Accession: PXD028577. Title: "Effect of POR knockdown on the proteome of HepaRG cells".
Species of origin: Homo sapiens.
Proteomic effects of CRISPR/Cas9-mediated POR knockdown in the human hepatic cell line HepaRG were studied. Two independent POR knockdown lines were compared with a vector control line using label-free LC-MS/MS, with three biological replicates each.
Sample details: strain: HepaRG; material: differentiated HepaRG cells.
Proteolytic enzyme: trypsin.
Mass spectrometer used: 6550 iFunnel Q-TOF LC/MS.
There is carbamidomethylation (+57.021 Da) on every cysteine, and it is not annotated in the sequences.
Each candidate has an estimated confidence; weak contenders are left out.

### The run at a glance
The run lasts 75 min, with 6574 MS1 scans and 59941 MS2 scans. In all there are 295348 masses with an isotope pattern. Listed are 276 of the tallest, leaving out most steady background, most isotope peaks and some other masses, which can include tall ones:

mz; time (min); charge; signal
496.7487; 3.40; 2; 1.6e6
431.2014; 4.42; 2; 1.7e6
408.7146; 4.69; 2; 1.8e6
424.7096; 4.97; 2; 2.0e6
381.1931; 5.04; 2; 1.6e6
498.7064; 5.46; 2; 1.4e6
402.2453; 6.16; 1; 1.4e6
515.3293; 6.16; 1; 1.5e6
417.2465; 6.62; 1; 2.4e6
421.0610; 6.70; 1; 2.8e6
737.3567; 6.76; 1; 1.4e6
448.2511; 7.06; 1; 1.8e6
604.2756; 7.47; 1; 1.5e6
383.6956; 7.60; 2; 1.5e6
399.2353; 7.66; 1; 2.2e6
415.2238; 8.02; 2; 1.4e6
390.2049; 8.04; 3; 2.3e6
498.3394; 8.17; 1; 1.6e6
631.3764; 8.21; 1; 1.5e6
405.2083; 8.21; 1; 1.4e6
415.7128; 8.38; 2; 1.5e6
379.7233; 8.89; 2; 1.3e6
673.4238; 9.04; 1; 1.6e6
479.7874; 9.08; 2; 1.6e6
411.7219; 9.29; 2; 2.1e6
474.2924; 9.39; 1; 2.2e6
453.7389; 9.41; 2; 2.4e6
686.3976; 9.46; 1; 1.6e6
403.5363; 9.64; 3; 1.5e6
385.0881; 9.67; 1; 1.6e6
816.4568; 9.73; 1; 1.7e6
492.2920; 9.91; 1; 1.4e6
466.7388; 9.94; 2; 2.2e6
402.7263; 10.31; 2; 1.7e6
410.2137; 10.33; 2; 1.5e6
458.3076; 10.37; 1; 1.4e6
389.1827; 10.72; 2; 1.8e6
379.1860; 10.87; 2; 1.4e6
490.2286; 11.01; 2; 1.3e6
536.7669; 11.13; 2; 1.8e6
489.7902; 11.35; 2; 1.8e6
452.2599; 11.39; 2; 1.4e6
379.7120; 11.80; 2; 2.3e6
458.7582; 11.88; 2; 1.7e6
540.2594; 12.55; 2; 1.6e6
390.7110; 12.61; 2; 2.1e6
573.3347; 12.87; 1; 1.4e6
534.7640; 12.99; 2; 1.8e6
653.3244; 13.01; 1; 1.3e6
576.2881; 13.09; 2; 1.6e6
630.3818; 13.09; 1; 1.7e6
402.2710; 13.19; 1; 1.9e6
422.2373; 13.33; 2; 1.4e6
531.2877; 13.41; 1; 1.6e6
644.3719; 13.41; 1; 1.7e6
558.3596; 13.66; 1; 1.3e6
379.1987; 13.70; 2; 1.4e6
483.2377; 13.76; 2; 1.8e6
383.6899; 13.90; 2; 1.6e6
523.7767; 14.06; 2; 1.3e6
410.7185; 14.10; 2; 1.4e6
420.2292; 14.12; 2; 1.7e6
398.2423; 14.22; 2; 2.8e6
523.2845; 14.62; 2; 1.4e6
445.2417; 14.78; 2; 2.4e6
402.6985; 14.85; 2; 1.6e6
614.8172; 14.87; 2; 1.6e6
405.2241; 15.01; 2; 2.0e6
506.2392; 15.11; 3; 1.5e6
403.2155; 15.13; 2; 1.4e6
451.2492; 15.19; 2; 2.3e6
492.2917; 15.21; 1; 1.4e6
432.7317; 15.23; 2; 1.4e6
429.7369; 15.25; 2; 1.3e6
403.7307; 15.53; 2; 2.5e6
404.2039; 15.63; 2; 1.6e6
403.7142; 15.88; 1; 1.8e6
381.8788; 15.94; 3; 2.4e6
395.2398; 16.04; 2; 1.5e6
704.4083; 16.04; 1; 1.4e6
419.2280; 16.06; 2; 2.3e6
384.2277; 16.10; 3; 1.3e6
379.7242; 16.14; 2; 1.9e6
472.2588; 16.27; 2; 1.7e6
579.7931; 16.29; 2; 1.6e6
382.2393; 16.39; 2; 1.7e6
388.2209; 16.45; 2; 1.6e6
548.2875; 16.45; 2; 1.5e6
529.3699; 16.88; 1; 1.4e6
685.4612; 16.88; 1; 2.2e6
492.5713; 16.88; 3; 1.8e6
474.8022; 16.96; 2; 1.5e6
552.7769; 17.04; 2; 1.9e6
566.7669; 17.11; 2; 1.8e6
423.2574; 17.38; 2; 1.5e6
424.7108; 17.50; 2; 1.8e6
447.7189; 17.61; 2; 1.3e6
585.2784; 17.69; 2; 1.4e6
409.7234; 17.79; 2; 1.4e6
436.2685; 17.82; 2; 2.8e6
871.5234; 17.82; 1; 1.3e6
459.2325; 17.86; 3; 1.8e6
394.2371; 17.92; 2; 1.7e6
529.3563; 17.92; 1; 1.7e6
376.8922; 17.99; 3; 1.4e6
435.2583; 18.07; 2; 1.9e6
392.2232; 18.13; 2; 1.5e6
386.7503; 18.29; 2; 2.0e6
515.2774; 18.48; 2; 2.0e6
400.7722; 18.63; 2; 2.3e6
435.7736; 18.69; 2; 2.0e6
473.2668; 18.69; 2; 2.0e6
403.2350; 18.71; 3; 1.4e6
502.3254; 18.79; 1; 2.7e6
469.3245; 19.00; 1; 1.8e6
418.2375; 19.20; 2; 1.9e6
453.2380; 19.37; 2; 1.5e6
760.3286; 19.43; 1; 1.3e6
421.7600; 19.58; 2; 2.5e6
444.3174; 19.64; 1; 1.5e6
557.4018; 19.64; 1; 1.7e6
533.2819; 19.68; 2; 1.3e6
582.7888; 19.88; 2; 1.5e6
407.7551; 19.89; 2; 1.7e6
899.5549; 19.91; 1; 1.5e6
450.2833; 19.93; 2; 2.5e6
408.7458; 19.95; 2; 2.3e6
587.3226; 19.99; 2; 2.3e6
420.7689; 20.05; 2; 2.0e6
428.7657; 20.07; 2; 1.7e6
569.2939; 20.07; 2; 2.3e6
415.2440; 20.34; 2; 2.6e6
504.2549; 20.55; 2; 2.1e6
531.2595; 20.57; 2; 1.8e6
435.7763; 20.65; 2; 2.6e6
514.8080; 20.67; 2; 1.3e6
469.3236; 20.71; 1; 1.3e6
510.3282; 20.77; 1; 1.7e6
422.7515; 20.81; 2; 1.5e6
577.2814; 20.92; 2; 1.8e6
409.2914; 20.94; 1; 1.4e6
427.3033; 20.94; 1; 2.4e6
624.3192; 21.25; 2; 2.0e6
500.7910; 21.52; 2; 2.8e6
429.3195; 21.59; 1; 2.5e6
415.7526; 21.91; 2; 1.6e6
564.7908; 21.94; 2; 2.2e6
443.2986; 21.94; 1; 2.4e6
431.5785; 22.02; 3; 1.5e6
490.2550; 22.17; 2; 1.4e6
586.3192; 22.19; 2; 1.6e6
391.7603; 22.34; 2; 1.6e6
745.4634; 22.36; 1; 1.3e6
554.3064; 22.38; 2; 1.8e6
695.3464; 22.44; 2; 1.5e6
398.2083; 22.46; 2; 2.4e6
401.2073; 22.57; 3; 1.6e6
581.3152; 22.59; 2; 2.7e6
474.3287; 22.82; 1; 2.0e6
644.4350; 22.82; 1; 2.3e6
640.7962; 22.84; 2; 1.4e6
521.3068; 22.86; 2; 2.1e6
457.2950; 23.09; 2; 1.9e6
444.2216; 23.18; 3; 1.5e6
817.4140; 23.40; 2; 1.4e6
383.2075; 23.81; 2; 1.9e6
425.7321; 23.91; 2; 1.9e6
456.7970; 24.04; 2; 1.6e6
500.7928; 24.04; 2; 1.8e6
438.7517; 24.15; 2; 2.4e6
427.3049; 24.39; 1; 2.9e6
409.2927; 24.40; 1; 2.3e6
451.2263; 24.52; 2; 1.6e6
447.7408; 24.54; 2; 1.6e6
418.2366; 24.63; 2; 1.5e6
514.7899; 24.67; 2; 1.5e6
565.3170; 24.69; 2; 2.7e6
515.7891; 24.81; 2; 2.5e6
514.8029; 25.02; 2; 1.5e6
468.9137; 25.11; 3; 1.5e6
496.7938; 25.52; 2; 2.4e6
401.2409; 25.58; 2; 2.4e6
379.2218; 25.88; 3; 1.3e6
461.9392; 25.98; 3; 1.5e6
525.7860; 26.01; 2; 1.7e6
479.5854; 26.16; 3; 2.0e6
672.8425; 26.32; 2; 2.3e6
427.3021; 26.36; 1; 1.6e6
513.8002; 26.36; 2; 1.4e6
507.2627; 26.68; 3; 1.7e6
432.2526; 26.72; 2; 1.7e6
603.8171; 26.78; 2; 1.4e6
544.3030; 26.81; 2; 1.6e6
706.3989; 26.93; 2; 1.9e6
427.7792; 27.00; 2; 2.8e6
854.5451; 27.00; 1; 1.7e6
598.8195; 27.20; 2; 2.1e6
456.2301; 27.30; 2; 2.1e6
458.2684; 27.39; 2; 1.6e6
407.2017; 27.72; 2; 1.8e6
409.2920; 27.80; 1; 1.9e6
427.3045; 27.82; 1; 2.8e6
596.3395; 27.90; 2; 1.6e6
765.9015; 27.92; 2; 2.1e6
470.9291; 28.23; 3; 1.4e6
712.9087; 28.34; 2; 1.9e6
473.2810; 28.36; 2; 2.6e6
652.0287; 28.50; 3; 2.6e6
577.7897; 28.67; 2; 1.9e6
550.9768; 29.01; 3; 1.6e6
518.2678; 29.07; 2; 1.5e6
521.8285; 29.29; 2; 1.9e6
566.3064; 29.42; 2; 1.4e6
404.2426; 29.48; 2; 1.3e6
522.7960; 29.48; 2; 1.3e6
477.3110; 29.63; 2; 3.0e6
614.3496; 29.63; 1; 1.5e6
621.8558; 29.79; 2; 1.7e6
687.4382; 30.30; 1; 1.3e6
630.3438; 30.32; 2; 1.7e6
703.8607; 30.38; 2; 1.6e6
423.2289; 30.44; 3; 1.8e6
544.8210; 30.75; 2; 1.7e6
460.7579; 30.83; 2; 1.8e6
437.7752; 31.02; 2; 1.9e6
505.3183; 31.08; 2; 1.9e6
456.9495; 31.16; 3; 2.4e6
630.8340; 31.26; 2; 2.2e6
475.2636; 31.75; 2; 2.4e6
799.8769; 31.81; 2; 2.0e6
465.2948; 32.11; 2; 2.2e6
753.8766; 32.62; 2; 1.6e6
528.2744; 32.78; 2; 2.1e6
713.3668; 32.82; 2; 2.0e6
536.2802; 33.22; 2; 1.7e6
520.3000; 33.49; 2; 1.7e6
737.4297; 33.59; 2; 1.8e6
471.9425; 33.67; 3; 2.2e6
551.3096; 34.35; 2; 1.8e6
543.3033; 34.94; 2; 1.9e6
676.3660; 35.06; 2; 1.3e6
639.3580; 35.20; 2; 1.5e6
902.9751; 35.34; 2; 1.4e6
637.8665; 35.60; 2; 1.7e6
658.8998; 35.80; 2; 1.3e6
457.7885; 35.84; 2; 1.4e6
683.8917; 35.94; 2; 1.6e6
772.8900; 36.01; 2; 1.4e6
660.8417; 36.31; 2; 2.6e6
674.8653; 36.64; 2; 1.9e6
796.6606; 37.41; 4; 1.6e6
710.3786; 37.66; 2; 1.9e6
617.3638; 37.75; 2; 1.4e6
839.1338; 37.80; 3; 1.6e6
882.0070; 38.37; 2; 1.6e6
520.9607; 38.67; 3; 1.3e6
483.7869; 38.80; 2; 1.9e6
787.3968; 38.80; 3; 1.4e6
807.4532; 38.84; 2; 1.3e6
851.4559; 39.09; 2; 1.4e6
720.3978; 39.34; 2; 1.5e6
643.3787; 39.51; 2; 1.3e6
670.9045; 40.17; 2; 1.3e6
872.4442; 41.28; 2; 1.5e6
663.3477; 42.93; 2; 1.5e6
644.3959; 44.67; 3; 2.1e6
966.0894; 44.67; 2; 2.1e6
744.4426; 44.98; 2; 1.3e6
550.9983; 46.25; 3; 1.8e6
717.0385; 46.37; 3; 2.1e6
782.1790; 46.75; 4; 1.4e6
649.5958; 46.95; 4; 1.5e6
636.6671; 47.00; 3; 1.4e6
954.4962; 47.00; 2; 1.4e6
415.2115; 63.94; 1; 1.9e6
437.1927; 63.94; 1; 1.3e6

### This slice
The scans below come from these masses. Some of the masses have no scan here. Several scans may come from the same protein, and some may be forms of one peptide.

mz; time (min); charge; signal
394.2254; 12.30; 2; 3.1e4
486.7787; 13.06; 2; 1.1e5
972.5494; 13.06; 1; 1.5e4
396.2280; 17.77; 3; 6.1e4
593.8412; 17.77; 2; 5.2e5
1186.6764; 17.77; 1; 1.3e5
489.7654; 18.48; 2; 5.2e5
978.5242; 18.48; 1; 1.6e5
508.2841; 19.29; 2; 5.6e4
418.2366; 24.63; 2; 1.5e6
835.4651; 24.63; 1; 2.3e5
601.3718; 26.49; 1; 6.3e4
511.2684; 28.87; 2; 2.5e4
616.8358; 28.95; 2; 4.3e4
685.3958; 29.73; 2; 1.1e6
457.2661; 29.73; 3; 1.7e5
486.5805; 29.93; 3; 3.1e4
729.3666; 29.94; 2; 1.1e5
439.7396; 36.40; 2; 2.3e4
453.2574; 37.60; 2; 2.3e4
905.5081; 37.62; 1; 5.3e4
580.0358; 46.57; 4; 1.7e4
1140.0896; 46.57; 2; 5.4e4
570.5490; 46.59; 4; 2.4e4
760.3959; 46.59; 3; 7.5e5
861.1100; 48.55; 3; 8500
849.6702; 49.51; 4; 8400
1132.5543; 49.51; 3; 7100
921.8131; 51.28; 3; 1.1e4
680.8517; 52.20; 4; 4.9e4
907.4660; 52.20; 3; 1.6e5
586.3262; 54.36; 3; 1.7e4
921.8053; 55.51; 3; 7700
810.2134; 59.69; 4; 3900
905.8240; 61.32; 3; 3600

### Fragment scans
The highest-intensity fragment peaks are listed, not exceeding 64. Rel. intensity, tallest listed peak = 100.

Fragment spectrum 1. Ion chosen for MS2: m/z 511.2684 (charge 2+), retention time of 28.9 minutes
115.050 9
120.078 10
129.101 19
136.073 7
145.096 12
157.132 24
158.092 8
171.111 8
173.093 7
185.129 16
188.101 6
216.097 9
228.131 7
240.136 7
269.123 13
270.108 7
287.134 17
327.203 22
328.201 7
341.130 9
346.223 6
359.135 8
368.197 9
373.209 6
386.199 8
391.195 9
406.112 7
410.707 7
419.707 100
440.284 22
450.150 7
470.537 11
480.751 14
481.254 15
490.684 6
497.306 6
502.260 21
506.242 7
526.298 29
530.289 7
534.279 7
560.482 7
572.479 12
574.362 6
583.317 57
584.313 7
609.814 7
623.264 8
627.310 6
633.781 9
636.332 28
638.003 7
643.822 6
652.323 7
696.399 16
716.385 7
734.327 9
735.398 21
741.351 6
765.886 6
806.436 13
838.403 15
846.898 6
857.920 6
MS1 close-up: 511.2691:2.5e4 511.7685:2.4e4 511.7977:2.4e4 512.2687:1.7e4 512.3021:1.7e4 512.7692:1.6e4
Best hit: [+43.0058]-ATAVVDGAFK (confidence 0.35)
Fragment matches:
- b1, 115.05
- immonium F, 120.08
- y1-H2O, 129.10
- a2, 188.10
- b2, 216.10
- b3-H2O, 269.12
- b3, 287.13
- b4, 386.20
- parent-H2O^2, 502.26
- y6, 636.33
- y7, 735.40
- y8, 806.44

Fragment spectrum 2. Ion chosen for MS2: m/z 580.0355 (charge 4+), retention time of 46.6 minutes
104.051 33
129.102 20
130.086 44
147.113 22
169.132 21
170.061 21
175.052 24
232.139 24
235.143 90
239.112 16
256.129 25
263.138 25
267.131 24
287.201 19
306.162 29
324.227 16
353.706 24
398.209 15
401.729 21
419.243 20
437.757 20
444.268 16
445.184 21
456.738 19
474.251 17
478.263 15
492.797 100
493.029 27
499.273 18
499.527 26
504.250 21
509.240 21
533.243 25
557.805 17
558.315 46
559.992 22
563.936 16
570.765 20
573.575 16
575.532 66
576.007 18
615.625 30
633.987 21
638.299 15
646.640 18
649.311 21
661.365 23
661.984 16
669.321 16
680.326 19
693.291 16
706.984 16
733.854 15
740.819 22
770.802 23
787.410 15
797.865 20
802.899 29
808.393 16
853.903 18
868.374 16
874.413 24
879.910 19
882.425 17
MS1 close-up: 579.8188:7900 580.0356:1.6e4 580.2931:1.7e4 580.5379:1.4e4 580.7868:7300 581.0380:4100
Best hit: VYVPTGFSAFPFELLHTPEK plus a calcium ion in place of two protons (+37.947 Da), site not determined (confidence 0.40)
Fragment matches:
- y1-H2O, 129.10
- y1-NH3, 130.09
- y1, 147.11
- a2, 235.14
- int PTG, 256.13
- b2, 263.14
- y5^2, 306.16
- y7^2, 419.24
- y4, 474.25
- parent-H2O^4, 575.53
- y12^2, 733.85

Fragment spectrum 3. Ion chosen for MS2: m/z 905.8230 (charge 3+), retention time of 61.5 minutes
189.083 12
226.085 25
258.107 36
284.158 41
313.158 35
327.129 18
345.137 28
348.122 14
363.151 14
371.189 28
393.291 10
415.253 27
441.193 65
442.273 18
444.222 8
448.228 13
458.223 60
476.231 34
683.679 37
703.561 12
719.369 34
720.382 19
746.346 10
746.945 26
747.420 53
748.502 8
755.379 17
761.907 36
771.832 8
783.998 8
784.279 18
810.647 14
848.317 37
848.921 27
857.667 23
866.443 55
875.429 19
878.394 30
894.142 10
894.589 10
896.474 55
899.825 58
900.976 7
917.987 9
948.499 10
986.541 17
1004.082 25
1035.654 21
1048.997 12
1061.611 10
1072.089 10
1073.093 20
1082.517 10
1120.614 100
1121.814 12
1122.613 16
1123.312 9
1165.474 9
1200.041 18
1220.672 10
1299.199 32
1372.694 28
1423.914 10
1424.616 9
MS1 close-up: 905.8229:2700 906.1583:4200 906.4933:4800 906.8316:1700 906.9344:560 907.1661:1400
Best hit: TSSSIPPIILLQFLHMAFPQFAEK (confidence 0.90)
Fragment matches:
- b2, 189.08
- b3-H2O, 258.11
- b4-H2O, 345.14
- b4, 363.15
- int AFPQ, 444.22
- b5-H2O, 458.22
- b5, 476.23
- y6, 719.37
- y7, 866.44
- parent-H2O^3, 899.83
- y18^2, 1072.09
- y19^2, 1120.61
- b22^2, 1220.67
- y23-NH3^2, 1299.20

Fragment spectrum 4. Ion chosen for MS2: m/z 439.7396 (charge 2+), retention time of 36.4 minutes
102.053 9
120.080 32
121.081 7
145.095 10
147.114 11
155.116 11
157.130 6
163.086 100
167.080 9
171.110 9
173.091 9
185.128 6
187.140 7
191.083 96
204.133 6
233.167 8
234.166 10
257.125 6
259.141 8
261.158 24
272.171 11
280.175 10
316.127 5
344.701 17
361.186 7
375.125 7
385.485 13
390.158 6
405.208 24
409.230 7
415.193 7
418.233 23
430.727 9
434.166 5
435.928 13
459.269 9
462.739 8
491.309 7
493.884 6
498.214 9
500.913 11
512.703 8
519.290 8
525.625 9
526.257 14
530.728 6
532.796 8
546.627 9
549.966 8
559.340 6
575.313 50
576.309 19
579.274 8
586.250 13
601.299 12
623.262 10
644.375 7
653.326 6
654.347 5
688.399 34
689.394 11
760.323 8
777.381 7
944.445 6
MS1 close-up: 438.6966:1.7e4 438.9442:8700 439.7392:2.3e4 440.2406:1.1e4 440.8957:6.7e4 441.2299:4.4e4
Best hit: [+43.0058]-FLGLTER (confidence 0.80)
Fragment matches:
- immonium E, 102.05
- immonium F, 120.08
- immonium F+i, 121.08
- a1, 163.09
- int LG, 171.11
- b1, 191.08
- y6^2, 344.70
- b3, 361.19
- y3, 405.21
- parent-H2O^2, 430.73
- b5, 575.31
- y6, 688.40

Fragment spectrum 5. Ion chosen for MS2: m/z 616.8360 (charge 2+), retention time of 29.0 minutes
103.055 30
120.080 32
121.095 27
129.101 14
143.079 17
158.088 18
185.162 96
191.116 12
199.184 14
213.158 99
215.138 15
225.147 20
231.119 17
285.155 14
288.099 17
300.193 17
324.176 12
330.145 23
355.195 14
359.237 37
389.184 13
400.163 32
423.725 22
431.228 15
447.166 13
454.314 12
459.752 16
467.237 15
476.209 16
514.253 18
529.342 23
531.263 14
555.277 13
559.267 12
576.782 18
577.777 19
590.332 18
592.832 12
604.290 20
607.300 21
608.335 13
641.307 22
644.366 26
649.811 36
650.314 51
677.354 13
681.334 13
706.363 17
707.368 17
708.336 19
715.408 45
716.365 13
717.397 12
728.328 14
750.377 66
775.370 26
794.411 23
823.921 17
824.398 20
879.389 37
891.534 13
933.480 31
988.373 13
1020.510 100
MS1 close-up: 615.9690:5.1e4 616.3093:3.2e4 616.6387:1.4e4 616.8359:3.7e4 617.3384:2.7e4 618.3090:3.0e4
Best hit: VLSSMADAVLAR (confidence 0.99)
Fragment matches:
- y1-NH3, 158.09
- a2, 185.16
- b2, 213.16
- b3, 300.19
- y3, 359.24
- y8^2, 423.73
- y9^2, 467.24
- y5, 529.34
- parent-NH3^2, 608.34
- y6, 644.37
- y7, 715.41
- b8, 775.37
- y9, 933.48
- y10, 1020.51

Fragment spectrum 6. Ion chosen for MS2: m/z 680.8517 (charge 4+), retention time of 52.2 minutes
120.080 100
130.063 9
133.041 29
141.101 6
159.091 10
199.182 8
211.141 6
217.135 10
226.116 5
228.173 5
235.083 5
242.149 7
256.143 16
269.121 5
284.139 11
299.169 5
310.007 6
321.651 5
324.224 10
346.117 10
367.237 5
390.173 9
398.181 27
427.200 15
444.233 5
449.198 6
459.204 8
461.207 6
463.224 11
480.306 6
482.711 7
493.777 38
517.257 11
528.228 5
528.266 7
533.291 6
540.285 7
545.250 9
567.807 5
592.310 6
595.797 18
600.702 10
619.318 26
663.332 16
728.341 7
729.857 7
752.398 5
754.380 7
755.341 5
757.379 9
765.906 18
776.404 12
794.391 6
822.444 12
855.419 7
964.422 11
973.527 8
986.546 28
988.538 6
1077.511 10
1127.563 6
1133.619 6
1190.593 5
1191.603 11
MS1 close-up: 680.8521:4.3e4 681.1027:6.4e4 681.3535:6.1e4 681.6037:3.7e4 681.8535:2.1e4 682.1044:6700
Best hit: HEPVGVCGQIIPWNFPLLMQAWK (confidence 0.90)
Fragment matches:
- immonium F, 120.08
- immonium C(cam), 133.04
- immonium W, 159.09
- int IP, 211.14
- int QI, 242.15
- int PW-CO, 256.14
- int PW, 284.14
- int GQI, 299.17
- int IIP, 324.22
- int CGQ, 346.12
- b7^2, 390.17
- int PWN, 398.18
- int CGQI, 459.20
- b4, 463.22
- b9^2, 482.71
- y8^2, 493.78
- int PWNF, 545.25
- b11^2, 595.80
- b6, 619.32
- y5, 663.33
- y12-NH3^2, 757.38
- y12^2, 765.91
- y6, 776.40
- b14^2, 794.39
- y13^2, 822.44
- b9, 964.42
- y8, 986.55
- b10, 1077.51
- y9, 1133.62
- b11, 1190.59

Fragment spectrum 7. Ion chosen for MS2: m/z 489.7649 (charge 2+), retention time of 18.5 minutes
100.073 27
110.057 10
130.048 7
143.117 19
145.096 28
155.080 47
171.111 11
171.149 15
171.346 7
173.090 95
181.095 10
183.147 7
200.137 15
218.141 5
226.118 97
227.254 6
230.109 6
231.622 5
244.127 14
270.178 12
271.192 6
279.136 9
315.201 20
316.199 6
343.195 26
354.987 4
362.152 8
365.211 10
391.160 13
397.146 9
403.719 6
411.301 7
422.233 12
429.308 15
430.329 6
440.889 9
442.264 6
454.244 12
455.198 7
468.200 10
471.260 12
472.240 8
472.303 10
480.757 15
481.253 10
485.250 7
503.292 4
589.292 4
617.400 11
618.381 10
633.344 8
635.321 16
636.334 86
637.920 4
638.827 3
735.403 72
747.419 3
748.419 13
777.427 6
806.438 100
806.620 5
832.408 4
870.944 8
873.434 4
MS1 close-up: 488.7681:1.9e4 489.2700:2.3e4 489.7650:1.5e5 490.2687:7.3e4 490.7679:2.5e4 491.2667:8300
Best hit: ATAVVDGAFK (confidence 0.99)
Fragment matches:
- int AV-CO, 143.12
- a2, 145.10
- b2-H2O, 155.08
- int AV, 171.11
- b2, 173.09
- b3-H2O, 226.12
- b3, 244.13
- int AVV, 270.18
- a4, 315.20
- b4, 343.20
- y3, 365.21
- int DGAF, 391.16
- y8^2, 403.72
- y4, 422.23
- b5, 442.26
- y9^2, 454.24
- parent-H2O^2, 480.76
- parent-NH3^2, 481.25
- y6, 636.33
- y7, 735.40
- y8, 806.44
- b9, 832.41

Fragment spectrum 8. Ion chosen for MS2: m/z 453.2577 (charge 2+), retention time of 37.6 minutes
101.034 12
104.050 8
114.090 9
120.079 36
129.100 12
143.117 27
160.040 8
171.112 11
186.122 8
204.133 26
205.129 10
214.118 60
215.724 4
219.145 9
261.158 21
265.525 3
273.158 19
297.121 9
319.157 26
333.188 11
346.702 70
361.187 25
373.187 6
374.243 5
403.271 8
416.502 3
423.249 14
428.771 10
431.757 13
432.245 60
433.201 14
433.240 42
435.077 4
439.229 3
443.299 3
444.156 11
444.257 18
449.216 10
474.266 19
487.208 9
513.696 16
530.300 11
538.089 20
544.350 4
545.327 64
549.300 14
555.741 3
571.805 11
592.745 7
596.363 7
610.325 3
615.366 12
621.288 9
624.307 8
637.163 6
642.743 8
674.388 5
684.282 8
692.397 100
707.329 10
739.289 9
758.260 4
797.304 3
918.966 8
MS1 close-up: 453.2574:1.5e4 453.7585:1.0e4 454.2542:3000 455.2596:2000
Best hit: [+43.0058]-GLFIIDGK (confidence 0.85)
Fragment matches:
- b1, 101.03
- immonium F, 120.08
- y1-H2O, 129.10
- a2, 186.12
- y2, 204.13
- b2, 214.12
- int LF, 261.16
- y3, 319.16
- a3, 333.19
- y6^2, 346.70
- b3, 361.19
- int LFI, 374.24
- y4, 432.25
- parent-H2O^2, 444.26
- b4, 474.27
- y5, 545.33
- y6-H2O, 674.39
- y6, 692.40

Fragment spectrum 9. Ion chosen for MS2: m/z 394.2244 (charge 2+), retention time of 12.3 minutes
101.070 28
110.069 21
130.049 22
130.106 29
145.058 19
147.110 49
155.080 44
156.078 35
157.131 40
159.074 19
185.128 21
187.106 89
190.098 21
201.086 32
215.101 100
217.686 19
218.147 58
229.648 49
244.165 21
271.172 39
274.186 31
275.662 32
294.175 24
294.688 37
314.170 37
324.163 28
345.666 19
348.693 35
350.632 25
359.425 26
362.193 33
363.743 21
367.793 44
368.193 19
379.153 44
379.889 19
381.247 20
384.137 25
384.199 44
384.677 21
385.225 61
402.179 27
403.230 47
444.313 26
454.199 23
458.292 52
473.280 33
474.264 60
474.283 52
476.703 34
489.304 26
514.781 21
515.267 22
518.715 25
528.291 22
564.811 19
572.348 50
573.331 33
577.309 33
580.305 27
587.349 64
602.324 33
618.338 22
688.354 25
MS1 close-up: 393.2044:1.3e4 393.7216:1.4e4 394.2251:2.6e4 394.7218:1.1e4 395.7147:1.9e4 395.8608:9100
Best hit: GKQAAQGK (confidence 0.95)
Fragment matches:
- immonium Q, 101.07
- y1, 147.11
- y2-NH3, 187.11
- b4-NH3, 368.19
- b4, 385.23
- y4, 403.23
- y5, 474.26
- y6, 602.32

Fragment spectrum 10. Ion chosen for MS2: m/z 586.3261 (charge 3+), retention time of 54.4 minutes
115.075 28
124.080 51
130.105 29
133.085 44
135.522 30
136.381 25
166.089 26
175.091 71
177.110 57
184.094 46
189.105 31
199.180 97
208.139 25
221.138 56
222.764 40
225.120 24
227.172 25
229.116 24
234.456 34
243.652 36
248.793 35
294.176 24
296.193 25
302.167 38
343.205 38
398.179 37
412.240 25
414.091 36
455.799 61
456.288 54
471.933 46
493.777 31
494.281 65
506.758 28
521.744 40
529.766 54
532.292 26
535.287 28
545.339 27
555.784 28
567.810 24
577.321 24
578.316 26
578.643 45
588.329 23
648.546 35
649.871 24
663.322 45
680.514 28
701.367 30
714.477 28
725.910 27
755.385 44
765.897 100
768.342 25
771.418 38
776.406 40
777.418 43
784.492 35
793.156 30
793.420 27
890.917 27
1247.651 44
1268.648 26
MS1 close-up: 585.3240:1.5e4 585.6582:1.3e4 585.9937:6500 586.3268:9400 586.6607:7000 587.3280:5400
Against scan 6, this peptide measures about 963.42 Da lighter. Shared peaks include that scan's y5, y6, y8^2 and y12^2. Shifted by that mass: that scan's b11 to 227.17 (b2 here).
Best hit: IIPWNFPLLMQAWK (confidence 0.70)
Fragment matches:
- a2, 199.18
- b2, 227.17
- y8^2, 493.78
- y4, 532.29
- y5, 663.32
- y12^2, 765.90
- b6, 771.42
- y6, 776.41
- y10, 1247.65

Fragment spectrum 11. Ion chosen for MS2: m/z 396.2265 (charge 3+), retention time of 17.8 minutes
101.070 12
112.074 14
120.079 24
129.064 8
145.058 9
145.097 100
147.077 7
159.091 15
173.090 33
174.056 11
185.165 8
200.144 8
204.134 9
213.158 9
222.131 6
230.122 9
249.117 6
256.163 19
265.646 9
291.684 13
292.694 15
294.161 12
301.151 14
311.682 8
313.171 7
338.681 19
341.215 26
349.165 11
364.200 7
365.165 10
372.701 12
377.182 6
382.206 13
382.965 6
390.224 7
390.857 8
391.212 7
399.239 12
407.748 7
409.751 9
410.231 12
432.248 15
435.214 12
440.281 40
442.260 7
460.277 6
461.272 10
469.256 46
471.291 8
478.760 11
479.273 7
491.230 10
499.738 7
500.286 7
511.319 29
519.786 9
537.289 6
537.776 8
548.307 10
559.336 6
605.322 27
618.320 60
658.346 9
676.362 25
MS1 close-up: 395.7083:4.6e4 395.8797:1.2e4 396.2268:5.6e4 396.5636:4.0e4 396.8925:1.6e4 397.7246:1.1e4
Best hit: VIQVAAGSSNLK (confidence 0.90)
Fragment matches:
- immonium Q, 101.07
- a2, 185.17
- b2, 213.16
- y4-H2O^2, 222.13
- y5-H2O^2, 265.65
- y6-H2O^2, 294.16
- y7^2, 338.68
- b3, 341.22
- parent-H2O^3, 390.22
- b4, 440.28
- y4, 461.27
- y10-H2O^2, 478.76
- b5, 511.32
- y5, 548.31
- y6, 605.32
- y7-H2O, 658.35
- y7, 676.36

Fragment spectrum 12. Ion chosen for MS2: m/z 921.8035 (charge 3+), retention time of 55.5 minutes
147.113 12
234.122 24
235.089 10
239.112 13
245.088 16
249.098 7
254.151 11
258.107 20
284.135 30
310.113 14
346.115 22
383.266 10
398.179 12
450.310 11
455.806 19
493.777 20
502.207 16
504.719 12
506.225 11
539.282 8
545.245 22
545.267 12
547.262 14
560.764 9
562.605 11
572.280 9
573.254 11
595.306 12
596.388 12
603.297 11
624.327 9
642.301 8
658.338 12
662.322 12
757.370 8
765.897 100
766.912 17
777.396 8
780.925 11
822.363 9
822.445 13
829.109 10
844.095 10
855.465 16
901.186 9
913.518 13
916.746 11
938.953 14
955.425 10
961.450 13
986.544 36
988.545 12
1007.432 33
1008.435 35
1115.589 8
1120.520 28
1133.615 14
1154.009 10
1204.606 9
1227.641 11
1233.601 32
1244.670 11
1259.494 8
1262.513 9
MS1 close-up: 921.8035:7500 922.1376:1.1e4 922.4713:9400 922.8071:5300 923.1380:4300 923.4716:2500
Best hit: [+43.0058]-HEPVGVCGQIIPWNFPLLMQAWK (confidence 0.35)
Fragment matches:
- y1, 147.11
- int PVG, 254.15
- b2, 310.11
- int CGQ, 346.12
- int PWN, 398.18
- y8^2, 493.78
- b5-H2O, 545.25
- b10^2, 560.76
- y10^2, 624.33
- int PWNFP, 642.30
- b6, 662.32
- y12^2, 765.90
- b7, 822.36
- y13^2, 822.45
- y8, 986.54
- b9, 1007.43
- b9+i, 1008.44
- b10, 1120.52
- y9, 1133.62
- y21^2, 1227.64
- b11, 1233.60

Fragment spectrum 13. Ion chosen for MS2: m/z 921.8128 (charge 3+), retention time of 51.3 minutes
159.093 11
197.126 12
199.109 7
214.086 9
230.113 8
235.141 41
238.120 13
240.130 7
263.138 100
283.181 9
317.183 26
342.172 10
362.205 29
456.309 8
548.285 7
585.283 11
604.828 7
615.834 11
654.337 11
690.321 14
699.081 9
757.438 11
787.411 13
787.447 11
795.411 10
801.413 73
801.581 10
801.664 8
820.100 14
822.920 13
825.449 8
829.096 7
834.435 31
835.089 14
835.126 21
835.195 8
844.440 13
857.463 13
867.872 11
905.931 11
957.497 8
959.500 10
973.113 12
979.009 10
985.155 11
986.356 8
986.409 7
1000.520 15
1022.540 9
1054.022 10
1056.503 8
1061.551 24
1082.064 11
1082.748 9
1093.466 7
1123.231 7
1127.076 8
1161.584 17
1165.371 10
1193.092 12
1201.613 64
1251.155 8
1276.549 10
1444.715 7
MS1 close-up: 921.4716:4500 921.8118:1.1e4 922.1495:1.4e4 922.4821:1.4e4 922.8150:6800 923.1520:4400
Best hit: unknown

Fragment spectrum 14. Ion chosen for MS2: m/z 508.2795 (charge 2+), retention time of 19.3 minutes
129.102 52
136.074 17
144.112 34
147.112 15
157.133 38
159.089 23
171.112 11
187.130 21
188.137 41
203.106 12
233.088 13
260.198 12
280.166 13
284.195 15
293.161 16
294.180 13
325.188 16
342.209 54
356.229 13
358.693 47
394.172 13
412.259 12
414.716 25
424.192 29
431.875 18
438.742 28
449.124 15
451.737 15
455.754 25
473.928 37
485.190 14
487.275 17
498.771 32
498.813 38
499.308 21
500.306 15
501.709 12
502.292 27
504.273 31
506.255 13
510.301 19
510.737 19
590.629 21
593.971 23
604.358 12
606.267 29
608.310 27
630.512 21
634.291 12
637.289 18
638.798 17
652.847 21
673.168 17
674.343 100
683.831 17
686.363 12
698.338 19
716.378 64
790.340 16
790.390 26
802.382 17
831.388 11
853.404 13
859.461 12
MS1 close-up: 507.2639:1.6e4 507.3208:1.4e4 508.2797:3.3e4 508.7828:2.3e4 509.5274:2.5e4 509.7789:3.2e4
Best hit: IGK[+43.0058]PAPDFK (confidence 0.85) or [+43.0058]-IGKPAPDFK (confidence 0.05)
Fragment matches (first sequence):
- y1-H2O, 129.10
- y1, 147.11
- b2, 171.11
- y2, 294.18
- b3-NH3, 325.19
- b3, 342.21
- y7-NH3^2, 414.72
- y8^2, 451.74
- y4, 506.26
- b5, 510.30
- y6, 674.34

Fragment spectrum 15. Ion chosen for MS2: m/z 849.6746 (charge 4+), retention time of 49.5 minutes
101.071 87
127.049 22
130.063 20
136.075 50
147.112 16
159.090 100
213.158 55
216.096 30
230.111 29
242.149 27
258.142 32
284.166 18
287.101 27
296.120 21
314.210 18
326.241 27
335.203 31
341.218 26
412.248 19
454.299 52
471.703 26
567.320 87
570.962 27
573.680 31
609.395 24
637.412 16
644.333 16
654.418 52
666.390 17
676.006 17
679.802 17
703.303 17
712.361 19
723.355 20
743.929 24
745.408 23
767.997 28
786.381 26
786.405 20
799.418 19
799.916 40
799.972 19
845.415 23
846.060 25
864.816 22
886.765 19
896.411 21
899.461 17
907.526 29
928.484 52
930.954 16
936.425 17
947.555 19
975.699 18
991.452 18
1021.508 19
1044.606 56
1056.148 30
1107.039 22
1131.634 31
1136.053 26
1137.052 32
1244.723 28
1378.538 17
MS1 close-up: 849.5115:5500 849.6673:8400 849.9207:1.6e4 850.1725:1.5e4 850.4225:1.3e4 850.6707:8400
Best hit: LGFQEFYIQGGDWGSLICTNMAQLVPSHVK (confidence 0.90)
Fragment matches:
- immonium Q, 101.07
- immonium Y, 136.08
- y1, 147.11
- immonium W, 159.09
- int GSL, 258.14
- y5^2, 284.17
- int QLV, 341.22
- y5, 567.32
- y15^3, 570.96
- y6, 666.39
- y14^2, 799.42
- parent-NH3^4, 845.42
- y16^2, 899.46
- y8, 907.53
- y20^2, 1107.04
Probably co-isolated: VLIGALSPGLAADFLLK [z=2] - b2 213.16, b3 326.24, b5 454.30, b7 654.42, y9 947.56, y10 1044.61, y11 1131.63, y12 1244.72

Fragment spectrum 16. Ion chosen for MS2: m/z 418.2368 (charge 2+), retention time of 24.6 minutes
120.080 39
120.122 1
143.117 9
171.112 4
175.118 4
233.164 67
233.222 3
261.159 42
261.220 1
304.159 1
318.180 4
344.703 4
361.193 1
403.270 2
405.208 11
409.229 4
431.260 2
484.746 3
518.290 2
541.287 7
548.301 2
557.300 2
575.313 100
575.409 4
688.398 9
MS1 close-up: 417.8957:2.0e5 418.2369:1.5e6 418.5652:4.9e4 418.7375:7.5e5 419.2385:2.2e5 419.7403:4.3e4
Best hit: FLGLTER (confidence 0.99)
Fragment matches:
- immonium F, 120.08
- int LG-CO, 143.12
- int LG, 171.11
- y1, 175.12
- a2, 233.16
- b2, 261.16
- y2, 304.16
- b3, 318.18
- y6^2, 344.70
- a4, 403.27
- y3, 405.21
- parent-H2O^2, 409.23
- b4, 431.26
- y4, 518.29
- y5-H2O, 557.30
- y5, 575.31
- y6, 688.40

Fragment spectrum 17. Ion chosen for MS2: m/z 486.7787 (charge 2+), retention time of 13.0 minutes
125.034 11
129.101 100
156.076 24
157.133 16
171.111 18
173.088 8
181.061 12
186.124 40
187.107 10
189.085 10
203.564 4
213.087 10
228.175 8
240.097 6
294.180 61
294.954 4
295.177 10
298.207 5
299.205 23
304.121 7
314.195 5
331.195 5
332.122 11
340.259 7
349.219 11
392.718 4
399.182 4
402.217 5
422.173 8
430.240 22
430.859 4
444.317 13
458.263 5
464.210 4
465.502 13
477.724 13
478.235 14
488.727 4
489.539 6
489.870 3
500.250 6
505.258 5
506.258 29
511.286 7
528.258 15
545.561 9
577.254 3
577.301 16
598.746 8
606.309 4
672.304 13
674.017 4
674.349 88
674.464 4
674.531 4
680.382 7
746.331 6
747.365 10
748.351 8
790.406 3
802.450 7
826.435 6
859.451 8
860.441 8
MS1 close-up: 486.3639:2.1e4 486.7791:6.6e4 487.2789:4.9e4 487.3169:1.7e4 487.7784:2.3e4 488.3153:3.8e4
Compared with scan 14, this peptide measures about 43.00 Da lighter. Recurring here: scan 14's b2, y2, y4 and y6. Moved by the same mass, divided by the ion's charge: that scan's b3 to 299.21, y8^2 to 430.24.
Best hit: IGKPAPDFK (confidence 0.99)
Fragment matches:
- y1-H2O, 129.10
- b2, 171.11
- y2, 294.18
- b3, 299.21
- y7-H2O^2, 392.72
- y8^2, 430.24
- y4, 506.26
- y5, 577.30
- y6, 674.35
- y7, 802.45
- b8, 826.44
- y8, 859.45

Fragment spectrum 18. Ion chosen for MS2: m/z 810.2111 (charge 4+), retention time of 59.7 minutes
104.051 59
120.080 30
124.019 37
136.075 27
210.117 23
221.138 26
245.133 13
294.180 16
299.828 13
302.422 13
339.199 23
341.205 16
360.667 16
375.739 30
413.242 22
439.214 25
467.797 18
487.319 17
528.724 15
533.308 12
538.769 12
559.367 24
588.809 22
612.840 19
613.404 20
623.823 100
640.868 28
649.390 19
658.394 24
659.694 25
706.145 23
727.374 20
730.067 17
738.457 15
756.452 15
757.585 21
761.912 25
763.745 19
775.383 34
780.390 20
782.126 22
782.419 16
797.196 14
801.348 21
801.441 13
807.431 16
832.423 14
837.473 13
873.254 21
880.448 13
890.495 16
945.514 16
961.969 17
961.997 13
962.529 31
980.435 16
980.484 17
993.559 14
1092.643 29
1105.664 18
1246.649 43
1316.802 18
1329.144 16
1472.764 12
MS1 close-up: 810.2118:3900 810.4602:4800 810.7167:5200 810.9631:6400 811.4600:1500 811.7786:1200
Best hit: no reliable match

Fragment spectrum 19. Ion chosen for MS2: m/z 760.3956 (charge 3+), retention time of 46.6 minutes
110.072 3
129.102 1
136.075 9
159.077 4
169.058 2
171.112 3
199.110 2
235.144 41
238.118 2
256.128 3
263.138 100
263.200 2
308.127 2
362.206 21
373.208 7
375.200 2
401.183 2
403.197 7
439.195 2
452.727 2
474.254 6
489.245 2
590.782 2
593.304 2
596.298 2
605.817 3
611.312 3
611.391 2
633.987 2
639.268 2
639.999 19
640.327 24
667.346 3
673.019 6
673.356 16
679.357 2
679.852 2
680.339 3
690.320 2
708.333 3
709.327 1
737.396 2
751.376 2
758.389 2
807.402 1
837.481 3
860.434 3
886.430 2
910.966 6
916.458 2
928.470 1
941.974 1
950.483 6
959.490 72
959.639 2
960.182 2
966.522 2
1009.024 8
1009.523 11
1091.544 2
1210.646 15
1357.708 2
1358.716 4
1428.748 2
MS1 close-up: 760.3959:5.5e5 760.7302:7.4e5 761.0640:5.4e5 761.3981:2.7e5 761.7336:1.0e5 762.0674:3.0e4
Best hit: VYVPTGFSAFPFELLHTPEK (confidence 0.99)
Fragment matches:
- immonium H, 110.07
- y1-H2O, 129.10
- immonium Y, 136.08
- int TG, 159.08
- a2, 235.14
- int PTG-H2O, 238.12
- int PTG, 256.13
- b2, 263.14
- b3, 362.21
- y3, 373.21
- int PTGF, 403.20
- y4, 474.25
- y5-H2O, 593.30
- y10^2, 605.82
- y5, 611.31
- y18^3, 673.02
- y11^2, 679.36
- int PFELLH, 737.40
- y13^2, 758.39
- y7, 837.48
- y15^2, 860.43
- y16^2, 910.97
- y17-H2O^2, 950.48
- y17^2, 959.49
- y8, 966.52
- y18^2, 1009.02
- y18^2+i, 1009.52
- y10, 1210.65
- y11, 1357.71
- y12, 1428.75

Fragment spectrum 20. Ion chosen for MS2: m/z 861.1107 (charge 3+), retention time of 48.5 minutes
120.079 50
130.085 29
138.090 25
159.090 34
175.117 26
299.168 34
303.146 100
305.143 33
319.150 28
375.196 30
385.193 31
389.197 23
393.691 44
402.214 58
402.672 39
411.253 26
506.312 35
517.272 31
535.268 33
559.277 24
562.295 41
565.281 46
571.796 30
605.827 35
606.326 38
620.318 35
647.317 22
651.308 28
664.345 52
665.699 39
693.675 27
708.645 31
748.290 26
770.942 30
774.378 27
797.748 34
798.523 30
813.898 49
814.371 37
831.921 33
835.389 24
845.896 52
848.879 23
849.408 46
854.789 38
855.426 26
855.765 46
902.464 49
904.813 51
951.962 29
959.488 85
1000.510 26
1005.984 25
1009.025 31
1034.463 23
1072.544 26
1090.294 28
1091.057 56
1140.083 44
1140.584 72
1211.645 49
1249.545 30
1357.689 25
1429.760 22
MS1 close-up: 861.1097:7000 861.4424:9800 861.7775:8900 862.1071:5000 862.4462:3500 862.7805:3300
Best hit: [+43.0058]-MKVYVPTGFSAFPFELLHTPEK (confidence 0.20) or MK[+43.0058]VYVPTGFSAFPFELLHTPEK (confidence 0.15)
Fragment matches (first sequence):
- immonium F, 120.08
- y1-NH3, 130.09
- b2, 303.15
- b3-NH3, 385.19
- b3, 402.21
- b4, 565.28
- y10^2, 605.83
- y10^2+i, 606.33
- b5-NH3, 647.32
- b5, 664.35
- y14^2, 831.92
- parent-NH3^3, 855.43
- parent-NH3^3+i, 855.77
- y16-NH3^2, 902.46
- y17^2, 959.49
- y18-NH3^2, 1000.51
- y18^2, 1009.03
- y20^2, 1140.08
- y20^2+i, 1140.58
- y11, 1357.69

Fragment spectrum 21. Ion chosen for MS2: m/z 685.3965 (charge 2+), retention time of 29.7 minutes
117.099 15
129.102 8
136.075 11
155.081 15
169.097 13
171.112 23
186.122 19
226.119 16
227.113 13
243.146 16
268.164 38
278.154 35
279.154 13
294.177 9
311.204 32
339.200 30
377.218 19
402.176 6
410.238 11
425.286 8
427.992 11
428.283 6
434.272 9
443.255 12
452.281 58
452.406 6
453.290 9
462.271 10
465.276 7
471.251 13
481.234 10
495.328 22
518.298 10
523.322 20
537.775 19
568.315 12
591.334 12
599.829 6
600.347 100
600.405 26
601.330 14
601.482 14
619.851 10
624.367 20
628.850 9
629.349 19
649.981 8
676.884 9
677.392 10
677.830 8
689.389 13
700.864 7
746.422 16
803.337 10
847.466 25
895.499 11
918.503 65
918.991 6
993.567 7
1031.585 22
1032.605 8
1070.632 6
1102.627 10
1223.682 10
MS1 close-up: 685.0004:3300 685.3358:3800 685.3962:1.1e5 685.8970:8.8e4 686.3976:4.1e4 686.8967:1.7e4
Best hit: LGPALATGNVVVMK (confidence 0.99)
Fragment matches:
- y1-H2O, 129.10
- int GP, 155.08
- int PA, 169.10
- b2, 171.11
- int GPA, 226.12
- b3, 268.16
- y2, 278.15
- a4, 311.20
- b4, 339.20
- y3, 377.22
- b5-H2O, 434.27
- b5, 452.28
- a6, 495.33
- b6, 523.32
- y12-H2O^2, 591.33
- y12^2, 600.35
- y13-H2O^2, 619.85
- b7, 624.37
- y13^2, 628.85
- parent-NH3^2, 676.88
- parent-NH3^2+i, 677.39
- y6, 689.39
- y7, 746.42
- y8, 847.47
- y9, 918.50
- b11, 993.57
- y10, 1031.59
- y11, 1102.63
- b13, 1223.68

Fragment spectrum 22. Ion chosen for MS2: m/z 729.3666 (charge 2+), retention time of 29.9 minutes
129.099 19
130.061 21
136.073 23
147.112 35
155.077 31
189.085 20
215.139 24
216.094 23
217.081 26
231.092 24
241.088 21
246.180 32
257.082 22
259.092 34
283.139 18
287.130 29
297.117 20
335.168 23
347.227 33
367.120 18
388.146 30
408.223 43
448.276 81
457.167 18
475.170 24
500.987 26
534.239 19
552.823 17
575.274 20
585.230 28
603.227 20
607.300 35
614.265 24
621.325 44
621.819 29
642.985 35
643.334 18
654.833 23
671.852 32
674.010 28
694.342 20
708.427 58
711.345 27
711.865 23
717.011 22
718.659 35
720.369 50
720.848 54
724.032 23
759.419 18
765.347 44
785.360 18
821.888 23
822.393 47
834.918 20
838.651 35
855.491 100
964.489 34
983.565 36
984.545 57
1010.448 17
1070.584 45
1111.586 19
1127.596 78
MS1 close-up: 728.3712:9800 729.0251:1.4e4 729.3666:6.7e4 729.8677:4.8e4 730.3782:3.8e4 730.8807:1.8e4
Best hit: DTNGSQFFITTVK (confidence 0.99)
Fragment matches:
- y1, 147.11
- a2, 189.09
- int IT, 215.14
- b2, 217.08
- y2, 246.18
- y3, 347.23
- b4, 388.15
- int FFI, 408.22
- y4, 448.28
- b5-H2O, 457.17
- b5, 475.17
- b6-H2O, 585.23
- b6, 603.23
- y11^2, 621.33
- y12^2, 671.85
- y6, 708.43
- parent-H2O^2, 720.37
- parent-NH3^2, 720.85
- y7, 855.49
- y8, 983.57
- b9, 1010.45
- y9, 1070.58
- y10, 1127.60

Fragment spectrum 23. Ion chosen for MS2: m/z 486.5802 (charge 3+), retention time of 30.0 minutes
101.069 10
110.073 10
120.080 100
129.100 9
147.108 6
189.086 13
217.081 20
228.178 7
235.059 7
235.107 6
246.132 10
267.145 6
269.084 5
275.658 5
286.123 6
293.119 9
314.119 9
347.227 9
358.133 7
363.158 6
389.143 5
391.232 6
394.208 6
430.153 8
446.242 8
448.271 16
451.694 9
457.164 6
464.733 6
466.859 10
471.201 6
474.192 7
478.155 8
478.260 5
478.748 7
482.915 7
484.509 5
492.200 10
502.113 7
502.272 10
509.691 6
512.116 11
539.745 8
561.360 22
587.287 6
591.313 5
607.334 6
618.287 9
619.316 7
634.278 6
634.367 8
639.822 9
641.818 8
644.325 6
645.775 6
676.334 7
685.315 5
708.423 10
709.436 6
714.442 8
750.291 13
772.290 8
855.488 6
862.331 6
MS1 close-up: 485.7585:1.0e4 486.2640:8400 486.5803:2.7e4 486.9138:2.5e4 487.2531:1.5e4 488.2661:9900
The same neutral mass as scan 22, at another charge and at about the same time. Shared peaks include that scan's b2, y3, y4, y6 and y7.
Best hit: DTNGSQFFITTVK (confidence 0.99)
Fragment matches:
- immonium Q, 101.07
- immonium F, 120.08
- y1-H2O, 129.10
- a2, 189.09
- b2, 217.08
- y3, 347.23
- y4, 448.27
- b5-H2O, 457.16
- y5, 561.36
- y6, 708.42
- b7, 750.29
- y7, 855.49

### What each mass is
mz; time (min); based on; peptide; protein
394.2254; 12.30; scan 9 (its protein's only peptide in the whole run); GKQAAQGK; RBM41 (rests on one peptide)
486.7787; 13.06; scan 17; IGKPAPDFK; PRDX2
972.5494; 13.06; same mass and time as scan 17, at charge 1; IGKPAPDFK; PRDX2
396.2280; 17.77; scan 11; VIQVAAGSSNLK; ALDH2
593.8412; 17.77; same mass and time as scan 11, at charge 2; VIQVAAGSSNLK; ALDH2
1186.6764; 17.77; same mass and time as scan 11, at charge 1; VIQVAAGSSNLK; ALDH2
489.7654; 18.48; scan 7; ATAVVDGAFK; PRDX2
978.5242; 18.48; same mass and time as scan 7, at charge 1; ATAVVDGAFK; PRDX2
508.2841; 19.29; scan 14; IGK[+43.0058]PAPDFK (site uncertain); PRDX2
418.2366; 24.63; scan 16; FLGLTER; EPHX1
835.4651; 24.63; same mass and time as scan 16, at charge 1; FLGLTER; EPHX1
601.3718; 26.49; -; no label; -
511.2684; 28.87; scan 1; [+43.0058]-ATAVVDGAFK (only a guess); PRDX2, if the peptide is right
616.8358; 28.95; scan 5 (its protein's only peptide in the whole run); VLSSMADAVLAR; OTC (rests on one peptide)
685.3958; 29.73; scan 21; LGPALATGNVVVMK; ALDH2
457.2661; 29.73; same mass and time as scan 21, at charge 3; LGPALATGNVVVMK; ALDH2
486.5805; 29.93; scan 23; DTNGSQFFITTVK; PPIB
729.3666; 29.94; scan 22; DTNGSQFFITTVK; PPIB
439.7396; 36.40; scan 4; [+43.0058]-FLGLTER (uncertain); EPHX1, if the peptide is right
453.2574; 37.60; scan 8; [+43.0058]-GLFIIDGK; PRDX2
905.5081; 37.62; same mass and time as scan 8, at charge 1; [+43.0058]-GLFIIDGK; PRDX2
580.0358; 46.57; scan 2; VYVPTGFSAFPFELLHTPEK with a calcium ion in place of two protons (+37.947 Da) (unlocalised) (only a guess); EPHX1, if the peptide is right
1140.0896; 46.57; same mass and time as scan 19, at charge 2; VYVPTGFSAFPFELLHTPEK; EPHX1
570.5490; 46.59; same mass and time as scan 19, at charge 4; VYVPTGFSAFPFELLHTPEK; EPHX1
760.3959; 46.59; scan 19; VYVPTGFSAFPFELLHTPEK; EPHX1
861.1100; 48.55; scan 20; [+43.0058]-MKVYVPTGFSAFPFELLHTPEK (only a guess); EPHX1, if the peptide is right
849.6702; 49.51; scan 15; LGFQEFYIQGGDWGSLICTNMAQLVPSHVK; EPHX1
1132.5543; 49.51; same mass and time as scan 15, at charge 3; LGFQEFYIQGGDWGSLICTNMAQLVPSHVK; EPHX1
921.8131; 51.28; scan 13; no label; -
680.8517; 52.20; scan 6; HEPVGVCGQIIPWNFPLLMQAWK; ALDH2
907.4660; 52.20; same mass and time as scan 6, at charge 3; HEPVGVCGQIIPWNFPLLMQAWK; ALDH2
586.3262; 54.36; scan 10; IIPWNFPLLMQAWK (uncertain); ALDH2, if the peptide is right
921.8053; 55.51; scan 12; [+43.0058]-HEPVGVCGQIIPWNFPLLMQAWK (only a guess); ALDH2, if the peptide is right
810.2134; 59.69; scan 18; no label; -
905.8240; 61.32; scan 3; TSSSIPPIILLQFLHMAFPQFAEK; USP14

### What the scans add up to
- Scans 6, 11 and 21: 3 peptides of Aldehyde dehydrogenase, mitochondrial (ALDH2, P05091). These scans cover residues 173-209 and 269-280 of its 517 residues. Scans 10 and 12 may belong here too.
- Scans 7, 8, 14 and 17: 3 peptides of Peroxiredoxin-2 (PRDX2, P32119). These scans cover residues 8-26 and 128-135 of its 198 residues. Scan 1 may belong here too.
- Scans 15, 16 and 19: 3 peptides of Epoxide hydrolase 1 (EPHX1, P07099). These scans cover residues 215-244, 271-277 and 392-411 of its 455 residues. Scans 2, 4 and 20 may belong here too.